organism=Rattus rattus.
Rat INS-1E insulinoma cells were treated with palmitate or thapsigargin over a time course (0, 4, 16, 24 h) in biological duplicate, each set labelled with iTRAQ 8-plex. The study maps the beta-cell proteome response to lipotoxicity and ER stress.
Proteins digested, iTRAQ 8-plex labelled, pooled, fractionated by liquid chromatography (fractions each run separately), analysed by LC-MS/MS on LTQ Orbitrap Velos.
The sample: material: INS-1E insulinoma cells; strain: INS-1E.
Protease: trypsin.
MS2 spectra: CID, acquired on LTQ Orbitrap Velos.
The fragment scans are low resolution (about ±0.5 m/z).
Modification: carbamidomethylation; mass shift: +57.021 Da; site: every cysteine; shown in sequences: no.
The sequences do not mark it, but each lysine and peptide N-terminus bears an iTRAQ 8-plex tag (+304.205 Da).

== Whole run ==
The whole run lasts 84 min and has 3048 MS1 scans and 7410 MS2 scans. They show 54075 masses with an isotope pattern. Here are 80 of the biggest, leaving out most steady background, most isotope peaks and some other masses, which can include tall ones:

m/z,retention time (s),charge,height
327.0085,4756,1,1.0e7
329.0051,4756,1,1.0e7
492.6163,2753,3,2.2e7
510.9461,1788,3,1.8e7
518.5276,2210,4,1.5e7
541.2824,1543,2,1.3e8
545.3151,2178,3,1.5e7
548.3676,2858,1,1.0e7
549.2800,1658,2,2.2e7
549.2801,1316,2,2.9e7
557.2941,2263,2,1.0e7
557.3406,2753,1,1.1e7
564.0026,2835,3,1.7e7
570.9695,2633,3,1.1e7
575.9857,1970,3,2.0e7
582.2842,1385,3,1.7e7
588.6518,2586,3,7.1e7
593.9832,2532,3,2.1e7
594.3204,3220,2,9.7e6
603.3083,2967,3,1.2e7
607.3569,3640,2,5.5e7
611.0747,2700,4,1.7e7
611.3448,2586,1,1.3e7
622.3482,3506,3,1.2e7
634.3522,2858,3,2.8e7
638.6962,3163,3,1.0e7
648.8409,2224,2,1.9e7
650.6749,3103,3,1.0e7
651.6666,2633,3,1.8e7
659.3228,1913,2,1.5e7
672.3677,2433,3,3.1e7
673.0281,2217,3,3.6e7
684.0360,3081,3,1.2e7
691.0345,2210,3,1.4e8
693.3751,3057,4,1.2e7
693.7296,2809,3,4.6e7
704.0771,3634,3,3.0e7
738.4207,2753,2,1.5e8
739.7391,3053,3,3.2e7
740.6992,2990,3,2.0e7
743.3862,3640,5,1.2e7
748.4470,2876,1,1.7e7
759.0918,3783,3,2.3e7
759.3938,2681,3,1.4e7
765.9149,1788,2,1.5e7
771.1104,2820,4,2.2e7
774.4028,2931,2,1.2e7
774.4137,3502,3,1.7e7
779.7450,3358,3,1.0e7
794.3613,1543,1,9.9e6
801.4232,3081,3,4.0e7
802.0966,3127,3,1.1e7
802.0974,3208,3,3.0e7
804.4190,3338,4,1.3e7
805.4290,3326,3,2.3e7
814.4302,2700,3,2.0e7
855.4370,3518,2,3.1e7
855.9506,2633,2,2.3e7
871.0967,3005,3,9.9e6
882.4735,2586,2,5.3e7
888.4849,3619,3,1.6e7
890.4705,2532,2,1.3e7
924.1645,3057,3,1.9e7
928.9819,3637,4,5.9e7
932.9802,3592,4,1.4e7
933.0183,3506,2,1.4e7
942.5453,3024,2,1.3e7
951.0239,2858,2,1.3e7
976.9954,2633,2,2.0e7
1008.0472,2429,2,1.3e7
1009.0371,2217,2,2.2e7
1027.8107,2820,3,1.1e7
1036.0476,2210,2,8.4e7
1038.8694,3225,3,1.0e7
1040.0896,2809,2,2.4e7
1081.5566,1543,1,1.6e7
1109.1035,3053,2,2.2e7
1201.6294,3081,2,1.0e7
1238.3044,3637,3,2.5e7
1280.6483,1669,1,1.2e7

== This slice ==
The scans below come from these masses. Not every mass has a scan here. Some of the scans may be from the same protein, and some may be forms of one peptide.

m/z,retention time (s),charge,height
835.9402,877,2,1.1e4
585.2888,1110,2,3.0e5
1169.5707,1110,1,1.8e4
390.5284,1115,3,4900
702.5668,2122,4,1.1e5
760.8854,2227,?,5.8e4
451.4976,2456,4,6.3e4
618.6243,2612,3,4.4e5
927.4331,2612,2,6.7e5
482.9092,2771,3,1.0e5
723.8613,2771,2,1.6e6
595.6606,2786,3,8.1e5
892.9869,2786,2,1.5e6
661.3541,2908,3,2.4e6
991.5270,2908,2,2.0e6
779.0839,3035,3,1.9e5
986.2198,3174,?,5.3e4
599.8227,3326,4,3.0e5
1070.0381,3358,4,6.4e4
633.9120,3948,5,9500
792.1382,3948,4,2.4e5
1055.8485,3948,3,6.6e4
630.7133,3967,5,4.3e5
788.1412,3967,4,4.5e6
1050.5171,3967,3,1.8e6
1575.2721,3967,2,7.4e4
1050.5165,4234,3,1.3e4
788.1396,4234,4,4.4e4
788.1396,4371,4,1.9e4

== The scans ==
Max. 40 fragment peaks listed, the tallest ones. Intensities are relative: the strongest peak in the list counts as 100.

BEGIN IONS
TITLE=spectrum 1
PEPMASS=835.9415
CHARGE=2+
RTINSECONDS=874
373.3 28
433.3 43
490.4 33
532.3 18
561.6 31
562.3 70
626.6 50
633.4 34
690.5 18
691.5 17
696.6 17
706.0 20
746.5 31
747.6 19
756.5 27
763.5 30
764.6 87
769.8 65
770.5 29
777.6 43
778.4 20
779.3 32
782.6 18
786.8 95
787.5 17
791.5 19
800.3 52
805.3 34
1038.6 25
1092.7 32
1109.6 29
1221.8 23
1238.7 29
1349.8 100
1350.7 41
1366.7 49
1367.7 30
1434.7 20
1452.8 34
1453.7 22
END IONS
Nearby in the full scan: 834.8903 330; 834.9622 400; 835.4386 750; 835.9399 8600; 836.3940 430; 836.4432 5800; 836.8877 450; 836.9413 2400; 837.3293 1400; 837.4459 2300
Matched peaks: none
Sequences that fit: unidentified

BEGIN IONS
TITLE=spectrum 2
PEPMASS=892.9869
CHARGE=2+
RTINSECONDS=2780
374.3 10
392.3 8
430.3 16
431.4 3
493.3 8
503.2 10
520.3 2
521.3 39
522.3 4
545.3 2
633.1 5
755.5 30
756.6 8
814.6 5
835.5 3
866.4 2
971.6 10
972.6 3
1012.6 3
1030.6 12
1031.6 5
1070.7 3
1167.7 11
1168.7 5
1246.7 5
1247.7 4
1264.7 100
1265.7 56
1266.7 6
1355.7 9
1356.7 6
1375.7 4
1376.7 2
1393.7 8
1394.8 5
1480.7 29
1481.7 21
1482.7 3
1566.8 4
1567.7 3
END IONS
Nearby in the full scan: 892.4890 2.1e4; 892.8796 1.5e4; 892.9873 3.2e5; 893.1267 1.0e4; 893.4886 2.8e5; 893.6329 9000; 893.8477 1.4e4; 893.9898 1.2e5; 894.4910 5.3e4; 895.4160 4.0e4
Matched peaks:
m/z 430.3: y4
m/z 545.3: y5
m/z 755.5: y7
m/z 971.6: y9
m/z 1070.7: y10
m/z 1167.7: y11
m/z 1264.7: y12
m/z 633.1: y12^2
m/z 1393.7: y13
m/z 392.3: b1
m/z 521.3: b2
m/z 814.6: b5
m/z 1030.6: b7
m/z 1355.7: b10
m/z 866.4: y8-18
m/z 1246.7: y12-18
m/z 1375.7: y13-18
m/z 503.2: b2-18
m/z 1012.6: b7-18
m/z 493.3: a2
m/z 431.4: y4+i
m/z 522.3: b2+i
m/z 756.6: y7+i
m/z 972.6: y9+i
m/z 1031.6: b7+i
m/z 1168.7: y11+i
m/z 1265.7: y12+i
m/z 1356.7: b10+i
m/z 1394.8: y13+i
Sequences that fit:
- SEPPVSEPLDVVGR [confident, 99%]
Protein: Phosphofurin acidic cluster sorting protein 1 (Pacs1, O88588, Rattus norvegicus)

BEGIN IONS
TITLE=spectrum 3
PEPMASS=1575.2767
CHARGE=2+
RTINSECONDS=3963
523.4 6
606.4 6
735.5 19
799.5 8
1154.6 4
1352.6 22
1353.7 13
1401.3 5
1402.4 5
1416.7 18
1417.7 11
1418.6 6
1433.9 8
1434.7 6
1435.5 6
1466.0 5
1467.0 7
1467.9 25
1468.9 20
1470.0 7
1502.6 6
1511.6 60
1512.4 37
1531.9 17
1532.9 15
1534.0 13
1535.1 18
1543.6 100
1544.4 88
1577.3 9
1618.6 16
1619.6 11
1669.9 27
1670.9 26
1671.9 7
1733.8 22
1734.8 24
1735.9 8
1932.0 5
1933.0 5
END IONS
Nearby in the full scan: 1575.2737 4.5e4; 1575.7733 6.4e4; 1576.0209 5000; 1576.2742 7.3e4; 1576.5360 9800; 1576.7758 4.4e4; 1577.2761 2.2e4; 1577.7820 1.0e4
Matched peaks:
m/z 1531.9: y10
m/z 1733.8: y12
m/z 523.4: b2
m/z 1154.6: b7
m/z 1416.7: b9
m/z 1618.6: b11
m/z 1417.7: b9+i
m/z 1532.9: y10+i
m/z 1619.6: b11+i
m/z 1734.8: y12+i
Sequences that fit:
- FAM[Oxidation]EPEEFDSDALREFVM[Oxidation]AFK [probable, 90%]
Protein: a variant or close relative of Protein disulfide-isomerase A4 (Pdia4, P38659, Rattus norvegicus)

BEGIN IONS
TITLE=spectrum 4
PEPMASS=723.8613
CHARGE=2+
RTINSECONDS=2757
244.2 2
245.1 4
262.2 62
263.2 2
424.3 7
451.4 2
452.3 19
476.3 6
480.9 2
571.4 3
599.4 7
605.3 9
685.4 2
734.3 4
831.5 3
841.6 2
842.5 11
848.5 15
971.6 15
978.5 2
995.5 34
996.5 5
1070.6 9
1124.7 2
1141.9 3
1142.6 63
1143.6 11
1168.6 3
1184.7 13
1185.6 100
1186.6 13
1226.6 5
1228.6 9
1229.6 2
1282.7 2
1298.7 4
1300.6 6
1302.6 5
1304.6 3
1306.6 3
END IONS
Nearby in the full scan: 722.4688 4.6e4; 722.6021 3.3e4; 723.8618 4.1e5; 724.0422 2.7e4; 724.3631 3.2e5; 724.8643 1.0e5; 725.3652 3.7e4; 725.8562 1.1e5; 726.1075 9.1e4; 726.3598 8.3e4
Matched peaks:
m/z 262.2: y2
m/z 476.3: y4
m/z 605.3: y5
m/z 734.3: y6
m/z 848.5: y7
m/z 995.5: y8
m/z 452.3: b1
m/z 599.4: b2
m/z 842.5: b4
m/z 971.6: b5
m/z 1070.6: b6
m/z 1185.6: b7
m/z 244.2: y2-18
m/z 245.1: y2-17
m/z 831.5: y7-17
m/z 978.5: y8-17
m/z 1168.6: b7-17
m/z 424.3: a1
m/z 571.4: a2
m/z 685.4: a3
m/z 996.5: y8+i
m/z 1186.6: b7+i
Sequences that fit:
- FFNEEVDSR [confident, 99%]
Protein: Complex I assembly factor ACAD9, mitochondrial (Acad9, B1WC61, Rattus norvegicus)

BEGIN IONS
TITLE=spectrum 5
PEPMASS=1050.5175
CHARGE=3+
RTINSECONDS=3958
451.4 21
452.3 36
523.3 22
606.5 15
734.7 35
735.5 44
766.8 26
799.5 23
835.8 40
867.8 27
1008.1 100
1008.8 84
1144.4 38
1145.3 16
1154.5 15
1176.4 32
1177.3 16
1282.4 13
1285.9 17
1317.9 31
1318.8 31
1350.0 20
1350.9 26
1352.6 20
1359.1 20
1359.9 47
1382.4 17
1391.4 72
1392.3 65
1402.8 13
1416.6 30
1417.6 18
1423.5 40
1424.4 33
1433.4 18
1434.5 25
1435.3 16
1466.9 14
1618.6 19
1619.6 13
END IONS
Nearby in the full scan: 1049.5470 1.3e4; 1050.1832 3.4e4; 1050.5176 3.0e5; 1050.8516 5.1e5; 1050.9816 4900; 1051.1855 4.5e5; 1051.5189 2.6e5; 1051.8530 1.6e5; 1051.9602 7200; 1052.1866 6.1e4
Same neutral mass as scan 3, in a different charge state and at about the same time. The peaks in common include that scan's b2, b7, b9 and b11.
Matched peaks:
m/z 451.4: y1
m/z 766.8: y10^2
m/z 867.8: y12^2
m/z 1176.4: y17^2
m/z 452.3: b1
m/z 523.3: b2
m/z 799.5: b4
m/z 1154.5: b7
m/z 1416.6: b9
m/z 1618.6: b11
m/z 1350.0: y20^2 or b20^2
m/z 1417.6: b9+i
m/z 1619.6: b11+i
Sequences that fit:
- FAM[Oxidation]EPEEFDSDALREFVM[Oxidation]AFK [probable, 90%]
Protein: a variant or close relative of Protein disulfide-isomerase A4 (Pdia4, P38659, Rattus norvegicus)

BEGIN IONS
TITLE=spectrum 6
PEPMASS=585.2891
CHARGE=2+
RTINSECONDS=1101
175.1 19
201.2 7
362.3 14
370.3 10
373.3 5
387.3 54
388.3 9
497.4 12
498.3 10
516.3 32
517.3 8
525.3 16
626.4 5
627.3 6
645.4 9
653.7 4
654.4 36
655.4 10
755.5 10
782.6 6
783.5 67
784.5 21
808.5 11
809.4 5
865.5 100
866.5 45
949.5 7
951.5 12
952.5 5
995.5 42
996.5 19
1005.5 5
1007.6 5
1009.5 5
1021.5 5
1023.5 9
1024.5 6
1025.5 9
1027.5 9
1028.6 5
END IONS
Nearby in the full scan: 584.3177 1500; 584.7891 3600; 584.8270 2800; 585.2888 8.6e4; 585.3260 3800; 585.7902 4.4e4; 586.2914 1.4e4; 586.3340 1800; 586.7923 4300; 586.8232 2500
Matched peaks:
m/z 175.1: y1
m/z 387.3: y3
m/z 516.3: y4
m/z 645.4: y5
m/z 808.5: y6
m/z 362.3: b1
m/z 525.3: b2
m/z 654.4: b3
m/z 783.5: b4
m/z 995.5: b6
m/z 370.3: y3-17
m/z 627.3: y5-18
m/z 497.4: a2
m/z 626.4: a3
m/z 755.5: a4
m/z 388.3: y3+i
m/z 517.3: y4+i
m/z 655.4: b3+i
m/z 784.5: b4+i
m/z 809.4: y6+i
m/z 996.5: b6+i
Sequences that fit:
- GYEEPDR [confident, 98%]
Protein: Transferrin receptor protein 1 (Tfrc, Q99376, Rattus norvegicus)

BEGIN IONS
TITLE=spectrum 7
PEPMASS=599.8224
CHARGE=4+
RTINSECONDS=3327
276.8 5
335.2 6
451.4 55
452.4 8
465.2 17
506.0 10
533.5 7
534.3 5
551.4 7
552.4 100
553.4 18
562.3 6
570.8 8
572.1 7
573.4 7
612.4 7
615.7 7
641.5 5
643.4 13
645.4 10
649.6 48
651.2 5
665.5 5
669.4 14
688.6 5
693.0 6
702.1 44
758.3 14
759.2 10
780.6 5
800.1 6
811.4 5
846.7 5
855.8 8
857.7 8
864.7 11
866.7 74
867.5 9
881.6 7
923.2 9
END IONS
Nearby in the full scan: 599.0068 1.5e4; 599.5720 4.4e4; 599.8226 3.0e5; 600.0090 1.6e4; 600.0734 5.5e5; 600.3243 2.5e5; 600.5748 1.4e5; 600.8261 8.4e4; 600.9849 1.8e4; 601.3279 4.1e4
Matched peaks: none
Sequences that fit: no reliable match

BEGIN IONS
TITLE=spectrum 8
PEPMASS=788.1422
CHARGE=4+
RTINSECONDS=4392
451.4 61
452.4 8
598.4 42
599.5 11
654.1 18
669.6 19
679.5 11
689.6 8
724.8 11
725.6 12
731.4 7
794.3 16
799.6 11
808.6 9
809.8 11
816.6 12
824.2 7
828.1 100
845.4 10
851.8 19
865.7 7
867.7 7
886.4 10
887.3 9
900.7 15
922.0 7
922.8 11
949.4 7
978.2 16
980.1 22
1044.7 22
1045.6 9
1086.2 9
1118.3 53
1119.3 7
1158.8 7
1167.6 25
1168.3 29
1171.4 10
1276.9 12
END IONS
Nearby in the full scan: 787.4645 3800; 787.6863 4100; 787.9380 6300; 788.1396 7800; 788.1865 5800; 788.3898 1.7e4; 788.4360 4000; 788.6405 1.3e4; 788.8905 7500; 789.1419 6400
Matched peaks:
m/z 451.4: y1
m/z 598.4: y2
m/z 669.6: y3
m/z 816.6: y4
m/z 731.4: y9^2
m/z 824.2: y11^2
m/z 867.7: y12^2
m/z 809.8: b11^2
m/z 845.4: b12^2
m/z 980.1: b14^2
m/z 1118.3: b16^2
m/z 1276.9: b19^2
m/z 1158.8: b17-18^2
m/z 799.6: b4 or y4-17
m/z 1044.7: b15^2 or y6-18
m/z 599.5: y2+i
Sequences that fit:
- FAM[Oxidation]EPEEFDSDALREFVM[Oxidation]AFK [confident, 99%]
Protein: a variant or close relative of Protein disulfide-isomerase A4 (Pdia4, P38659, Rattus norvegicus)

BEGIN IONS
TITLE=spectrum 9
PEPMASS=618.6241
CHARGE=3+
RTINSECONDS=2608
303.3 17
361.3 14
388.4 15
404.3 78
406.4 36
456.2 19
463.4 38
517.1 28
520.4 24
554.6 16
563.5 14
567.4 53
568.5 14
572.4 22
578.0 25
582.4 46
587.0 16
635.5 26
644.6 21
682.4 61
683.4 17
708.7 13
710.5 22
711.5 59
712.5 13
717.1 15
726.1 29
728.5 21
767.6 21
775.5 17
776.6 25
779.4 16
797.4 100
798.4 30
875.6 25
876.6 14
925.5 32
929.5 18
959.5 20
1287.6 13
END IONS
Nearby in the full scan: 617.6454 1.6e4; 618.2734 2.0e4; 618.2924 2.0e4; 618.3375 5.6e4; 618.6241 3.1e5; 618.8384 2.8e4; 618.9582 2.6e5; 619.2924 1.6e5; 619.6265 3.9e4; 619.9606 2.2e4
Matched peaks: none
Sequences that fit: no peptide assigned

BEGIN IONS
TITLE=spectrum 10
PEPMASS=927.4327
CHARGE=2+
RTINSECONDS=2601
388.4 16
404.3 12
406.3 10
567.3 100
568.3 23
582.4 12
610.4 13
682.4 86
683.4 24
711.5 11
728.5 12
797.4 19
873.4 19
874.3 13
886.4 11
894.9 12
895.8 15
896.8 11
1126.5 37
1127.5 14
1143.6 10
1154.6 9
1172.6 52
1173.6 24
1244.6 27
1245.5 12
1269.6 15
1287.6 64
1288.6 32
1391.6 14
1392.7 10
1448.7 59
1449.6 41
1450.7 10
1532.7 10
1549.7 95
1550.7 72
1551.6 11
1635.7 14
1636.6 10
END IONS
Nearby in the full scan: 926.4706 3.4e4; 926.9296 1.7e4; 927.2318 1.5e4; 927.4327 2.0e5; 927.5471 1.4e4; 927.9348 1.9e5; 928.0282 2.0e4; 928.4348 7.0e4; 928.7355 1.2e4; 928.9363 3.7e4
Matched peaks:
m/z 404.3: y3
m/z 567.3: y4
m/z 682.4: y5
m/z 797.4: y6
m/z 1143.6: y8
m/z 1244.6: y9
m/z 1391.6: y10
m/z 1448.7: y11
m/z 406.3: b1
m/z 610.4: b3
m/z 711.5: b4
m/z 1172.6: b7
m/z 1287.6: b8
m/z 1126.5: y8-17
m/z 1154.6: b7-18
m/z 1269.6: b8-18
m/z 582.4: a3
m/z 568.3: y4+i
m/z 1127.5: y8-17+i
m/z 1173.6: b7+i
m/z 1245.5: y9+i
m/z 1288.6: b8+i
m/z 1392.7: y10+i
m/z 1449.6: y11+i
Sequences that fit:
- TGFTW[Dioxidation]QDDYTQR [probable, 90%]
Protein: Receptor-type tyrosine-protein phosphatase N2 (Ptprn2, Q63475, Rattus norvegicus)

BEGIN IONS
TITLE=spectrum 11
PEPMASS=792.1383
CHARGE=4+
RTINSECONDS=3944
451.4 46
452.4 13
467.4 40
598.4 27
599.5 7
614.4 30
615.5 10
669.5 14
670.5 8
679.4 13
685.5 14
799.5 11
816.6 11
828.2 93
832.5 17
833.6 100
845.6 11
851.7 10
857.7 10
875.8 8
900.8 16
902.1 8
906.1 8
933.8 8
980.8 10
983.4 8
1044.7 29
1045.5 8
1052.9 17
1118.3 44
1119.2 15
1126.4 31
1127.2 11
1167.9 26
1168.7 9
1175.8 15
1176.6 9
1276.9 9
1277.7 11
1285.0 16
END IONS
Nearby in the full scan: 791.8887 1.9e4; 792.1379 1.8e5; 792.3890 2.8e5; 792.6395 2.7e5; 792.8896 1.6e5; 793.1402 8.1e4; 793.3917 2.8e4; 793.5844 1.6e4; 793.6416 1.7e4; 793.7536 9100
Relative to scan 8, this peptide measures about 15.98 Da heavier. The peaks in common include that scan's b12^2, b16^2, y1, y2 and y3. Shifted by that mass, divided by the ion's charge: scan 8's b19^2 to 1285.0, y4 to 832.5, y12^2 to 875.8.
Matched peaks:
m/z 451.4: y1
m/z 598.4: y2
m/z 669.5: y3
m/z 832.5: y4
m/z 875.8: y12^2
m/z 799.5: b4
m/z 845.6: b12^2
m/z 902.1: b13^2
m/z 1044.7: b15^2
m/z 1118.3: b16^2
m/z 1167.9: b17^2
m/z 1285.0: b19^2
m/z 599.5: y2+i
Sequences that fit:
- FAM[Oxidation]EPEEFDSDALREFVM[Dioxidation]AFK [probable, 85%]
Protein: a variant or close relative of Protein disulfide-isomerase A4 (Pdia4, P38659, Rattus norvegicus)

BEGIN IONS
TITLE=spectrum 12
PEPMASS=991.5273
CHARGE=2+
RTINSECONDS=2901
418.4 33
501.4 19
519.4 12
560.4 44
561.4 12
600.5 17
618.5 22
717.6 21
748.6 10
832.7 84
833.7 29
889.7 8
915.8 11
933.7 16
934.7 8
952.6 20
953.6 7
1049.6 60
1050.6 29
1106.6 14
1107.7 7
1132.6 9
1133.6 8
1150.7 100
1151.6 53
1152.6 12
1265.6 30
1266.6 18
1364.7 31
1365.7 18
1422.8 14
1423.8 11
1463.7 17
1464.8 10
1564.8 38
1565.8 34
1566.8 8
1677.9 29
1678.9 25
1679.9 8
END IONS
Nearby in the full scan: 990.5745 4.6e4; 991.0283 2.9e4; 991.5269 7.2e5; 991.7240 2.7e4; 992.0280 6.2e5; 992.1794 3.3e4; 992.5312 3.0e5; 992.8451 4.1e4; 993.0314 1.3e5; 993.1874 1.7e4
Matched peaks:
m/z 560.4: y5
m/z 952.6: y9
m/z 1049.6: y10
m/z 1150.7: y11
m/z 1265.6: y12
m/z 1364.7: y13
m/z 1463.7: y14
m/z 1564.8: y15
m/z 418.4: b1
m/z 519.4: b2
m/z 618.5: b3
m/z 717.6: b4
m/z 832.7: b5
m/z 933.7: b6
m/z 1422.8: b11
m/z 1132.6: y11-18
m/z 501.4: b2-18
m/z 600.5: b3-18
m/z 915.8: b6-18
m/z 561.4: y5+i
m/z 833.7: b5+i
m/z 934.7: b6+i
m/z 953.6: y9+i
m/z 1050.6: y10+i
m/z 1151.6: y11+i
m/z 1266.6: y12+i
m/z 1365.7: y13+i
m/z 1423.8: b11+i
m/z 1464.8: y14+i
m/z 1565.8: y15+i
Sequences that fit:
- LTVVDTPGYGDAINSR [confident, 99%]
Protein: Septin-2 (Septin2, Q91Y81, Rattus norvegicus)

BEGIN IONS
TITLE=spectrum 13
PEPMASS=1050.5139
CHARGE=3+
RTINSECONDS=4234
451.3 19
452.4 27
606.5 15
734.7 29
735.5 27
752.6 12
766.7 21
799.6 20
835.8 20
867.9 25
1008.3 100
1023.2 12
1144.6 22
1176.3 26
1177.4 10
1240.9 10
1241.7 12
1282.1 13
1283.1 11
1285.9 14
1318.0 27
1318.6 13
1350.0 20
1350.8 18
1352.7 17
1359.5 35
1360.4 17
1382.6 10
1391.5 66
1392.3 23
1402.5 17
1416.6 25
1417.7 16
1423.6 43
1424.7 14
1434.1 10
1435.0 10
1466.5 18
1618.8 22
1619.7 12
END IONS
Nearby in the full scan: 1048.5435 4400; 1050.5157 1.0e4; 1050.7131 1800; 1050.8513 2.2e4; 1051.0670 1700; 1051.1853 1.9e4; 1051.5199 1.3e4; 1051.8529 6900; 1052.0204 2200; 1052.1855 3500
Same precursor as scan 5, but 5 min later. The peaks in common include that scan's b1, b4, b9, b11, y1, y10^2, y12^2 and y17^2.
Matched peaks:
m/z 451.3: y1
m/z 766.7: y10^2
m/z 867.9: y12^2
m/z 1176.3: y17^2
m/z 1240.9: y18^2
m/z 1350.0: y20^2
m/z 452.4: b1
m/z 799.6: b4
m/z 1416.6: b9
m/z 752.6: b10^2
m/z 1618.8: b11
m/z 1417.7: b9+i
m/z 1619.7: b11+i
Sequences that fit:
- FAM[Oxidation]EPEEFDSDALREFVM[Oxidation]AFK [probable, 90%]
Protein: a variant or close relative of Protein disulfide-isomerase A4 (Pdia4, P38659, Rattus norvegicus)

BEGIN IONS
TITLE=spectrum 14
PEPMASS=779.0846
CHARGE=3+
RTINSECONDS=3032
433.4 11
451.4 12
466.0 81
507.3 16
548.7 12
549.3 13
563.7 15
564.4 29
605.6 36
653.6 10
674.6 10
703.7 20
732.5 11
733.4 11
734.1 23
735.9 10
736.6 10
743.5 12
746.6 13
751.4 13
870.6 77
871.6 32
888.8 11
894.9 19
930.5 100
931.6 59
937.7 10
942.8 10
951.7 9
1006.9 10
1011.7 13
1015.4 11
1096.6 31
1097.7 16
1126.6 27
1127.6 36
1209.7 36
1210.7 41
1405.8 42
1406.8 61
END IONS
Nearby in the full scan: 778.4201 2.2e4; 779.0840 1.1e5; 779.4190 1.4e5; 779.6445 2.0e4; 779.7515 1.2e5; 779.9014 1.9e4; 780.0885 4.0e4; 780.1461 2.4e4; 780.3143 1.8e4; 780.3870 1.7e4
Matched peaks: none
Sequences that fit: unassigned

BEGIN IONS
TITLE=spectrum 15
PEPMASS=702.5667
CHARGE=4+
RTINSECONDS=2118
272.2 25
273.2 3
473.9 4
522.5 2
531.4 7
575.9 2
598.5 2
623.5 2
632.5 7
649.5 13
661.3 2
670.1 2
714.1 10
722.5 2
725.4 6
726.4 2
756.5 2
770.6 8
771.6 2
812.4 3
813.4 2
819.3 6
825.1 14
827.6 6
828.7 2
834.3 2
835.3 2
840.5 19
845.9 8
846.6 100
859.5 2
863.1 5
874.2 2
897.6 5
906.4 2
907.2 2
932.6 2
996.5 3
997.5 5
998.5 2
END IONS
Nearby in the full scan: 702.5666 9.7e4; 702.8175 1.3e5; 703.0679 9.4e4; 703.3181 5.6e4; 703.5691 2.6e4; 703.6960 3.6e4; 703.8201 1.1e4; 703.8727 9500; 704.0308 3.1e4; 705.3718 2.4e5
Matched peaks:
m/z 272.2: y2
m/z 996.5: y8
m/z 874.2: y15^2
m/z 473.9: b6^2
m/z 531.4: b7^2
m/z 632.5: b9^2
m/z 714.1: b10^2
m/z 770.6: b11^2
m/z 827.6: b12^2
m/z 863.1: b13^2
m/z 906.4: b14^2
m/z 840.5: b20-17^3 or b20-18^3
Sequences that fit:
- SENSHSN[Deamidated]SDYINASPIM[Oxidation]DHDPR [likely, 70%]
- SENSHSN[Deamidated]SDYINASPIMDH[Oxidation]DPR [unlikely, 10%]
- SENSHSN[Deamidated]SDYINASP[Oxidation]IMDHDPR [unlikely, 10%]
These differ only in where the modification sits.
Protein: Receptor-type tyrosine-protein phosphatase N2 (Ptprn2, Q63475, Rattus norvegicus)

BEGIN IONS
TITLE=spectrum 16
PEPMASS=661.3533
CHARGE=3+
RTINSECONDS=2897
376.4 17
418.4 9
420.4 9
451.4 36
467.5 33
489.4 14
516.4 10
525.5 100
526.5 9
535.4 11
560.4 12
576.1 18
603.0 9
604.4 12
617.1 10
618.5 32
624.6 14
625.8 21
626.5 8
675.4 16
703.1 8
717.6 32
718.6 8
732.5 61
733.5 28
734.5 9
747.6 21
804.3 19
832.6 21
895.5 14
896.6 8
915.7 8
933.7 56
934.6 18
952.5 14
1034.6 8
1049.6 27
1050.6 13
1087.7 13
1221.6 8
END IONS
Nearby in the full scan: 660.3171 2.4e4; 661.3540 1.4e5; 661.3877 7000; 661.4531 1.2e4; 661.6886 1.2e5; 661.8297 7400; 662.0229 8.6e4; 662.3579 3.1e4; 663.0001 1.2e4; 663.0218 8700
The same neutral mass as scan 12, in a different charge state and at about the same time. The peaks in common include that scan's b1, b3, b4, b5, b6, y5, y9 and y10.
Matched peaks:
m/z 376.4: y3
m/z 489.4: y4
m/z 560.4: y5
m/z 675.4: y6
m/z 732.5: y7
m/z 895.5: y8
m/z 952.5: y9
m/z 1049.6: y10
m/z 525.5: y10^2
m/z 576.1: y11^2
m/z 418.4: b1
m/z 618.5: b3
m/z 717.6: b4
m/z 832.6: b5
m/z 933.7: b6
m/z 467.5: b6^2
m/z 1087.7: b8
m/z 747.6: b12^2
m/z 804.3: b13^2
m/z 624.6: y12-18^2
m/z 915.7: b6-18
m/z 535.4: b8-18^2
m/z 617.1: b9-18^2
m/z 703.1: b11-18^2
m/z 718.6: b4+i
m/z 733.5: y7+i
m/z 896.6: y8+i
m/z 934.6: b6+i
m/z 1050.6: y10+i
Sequences that fit:
- LTVVDTPGYGDAINSR [confident, 99%]
Protein: Septin-2 (Septin2, Q91Y81, Rattus norvegicus)

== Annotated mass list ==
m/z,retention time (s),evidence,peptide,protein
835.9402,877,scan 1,unknown,-
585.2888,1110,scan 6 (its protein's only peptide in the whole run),GYEEPDR,Tfrc (rests on one peptide)
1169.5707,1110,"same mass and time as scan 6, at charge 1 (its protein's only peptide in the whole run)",GYEEPDR,Tfrc (rests on one peptide)
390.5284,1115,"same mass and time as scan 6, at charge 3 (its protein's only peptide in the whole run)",GYEEPDR,Tfrc (rests on one peptide)
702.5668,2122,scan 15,SENSHSN[Deamidated]SDYINASPIM[Oxidation]DHDPR (site uncertain),Ptprn2
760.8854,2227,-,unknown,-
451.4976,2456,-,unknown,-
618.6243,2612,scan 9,unknown,-
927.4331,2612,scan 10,TGFTW[Dioxidation]QDDYTQR,Ptprn2
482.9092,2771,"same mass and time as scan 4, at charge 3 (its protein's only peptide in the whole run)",FFNEEVDSR,Acad9 (rests on one peptide)
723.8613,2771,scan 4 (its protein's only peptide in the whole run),FFNEEVDSR,Acad9 (rests on one peptide)
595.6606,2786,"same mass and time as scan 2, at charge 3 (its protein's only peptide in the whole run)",SEPPVSEPLDVVGR,Pacs1 (rests on one peptide)
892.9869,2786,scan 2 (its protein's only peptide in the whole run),SEPPVSEPLDVVGR,Pacs1 (rests on one peptide)
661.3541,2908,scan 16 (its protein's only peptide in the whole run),LTVVDTPGYGDAINSR,Septin2 (rests on one peptide)
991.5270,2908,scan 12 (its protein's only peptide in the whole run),LTVVDTPGYGDAINSR,Septin2 (rests on one peptide)
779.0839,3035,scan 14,unknown,-
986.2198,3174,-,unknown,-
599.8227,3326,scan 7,unknown,-
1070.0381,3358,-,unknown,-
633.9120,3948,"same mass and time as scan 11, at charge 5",FAM[Oxidation]EPEEFDSDALREFVM[Dioxidation]AFK,a variant or close relative of Pdia4
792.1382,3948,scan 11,FAM[Oxidation]EPEEFDSDALREFVM[Dioxidation]AFK,a variant or close relative of Pdia4
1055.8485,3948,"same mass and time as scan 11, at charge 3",FAM[Oxidation]EPEEFDSDALREFVM[Dioxidation]AFK,a variant or close relative of Pdia4
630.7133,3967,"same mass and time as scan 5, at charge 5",FAM[Oxidation]EPEEFDSDALREFVM[Oxidation]AFK,a variant or close relative of Pdia4
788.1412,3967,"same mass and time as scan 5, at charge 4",FAM[Oxidation]EPEEFDSDALREFVM[Oxidation]AFK,a variant or close relative of Pdia4
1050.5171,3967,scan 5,FAM[Oxidation]EPEEFDSDALREFVM[Oxidation]AFK,a variant or close relative of Pdia4
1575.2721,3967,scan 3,FAM[Oxidation]EPEEFDSDALREFVM[Oxidation]AFK,a variant or close relative of Pdia4
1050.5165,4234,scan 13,FAM[Oxidation]EPEEFDSDALREFVM[Oxidation]AFK,a variant or close relative of Pdia4
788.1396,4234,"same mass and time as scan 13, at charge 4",FAM[Oxidation]EPEEFDSDALREFVM[Oxidation]AFK,a variant or close relative of Pdia4
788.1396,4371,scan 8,FAM[Oxidation]EPEEFDSDALREFVM[Oxidation]AFK,a variant or close relative of Pdia4

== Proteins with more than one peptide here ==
- Scans 10 and 15: 2 peptides of Receptor-type tyrosine-protein phosphatase N2 (Ptprn2, Q63475, Rattus norvegicus). These scans cover residues 91-102 and 780-801 of its 1004 residues.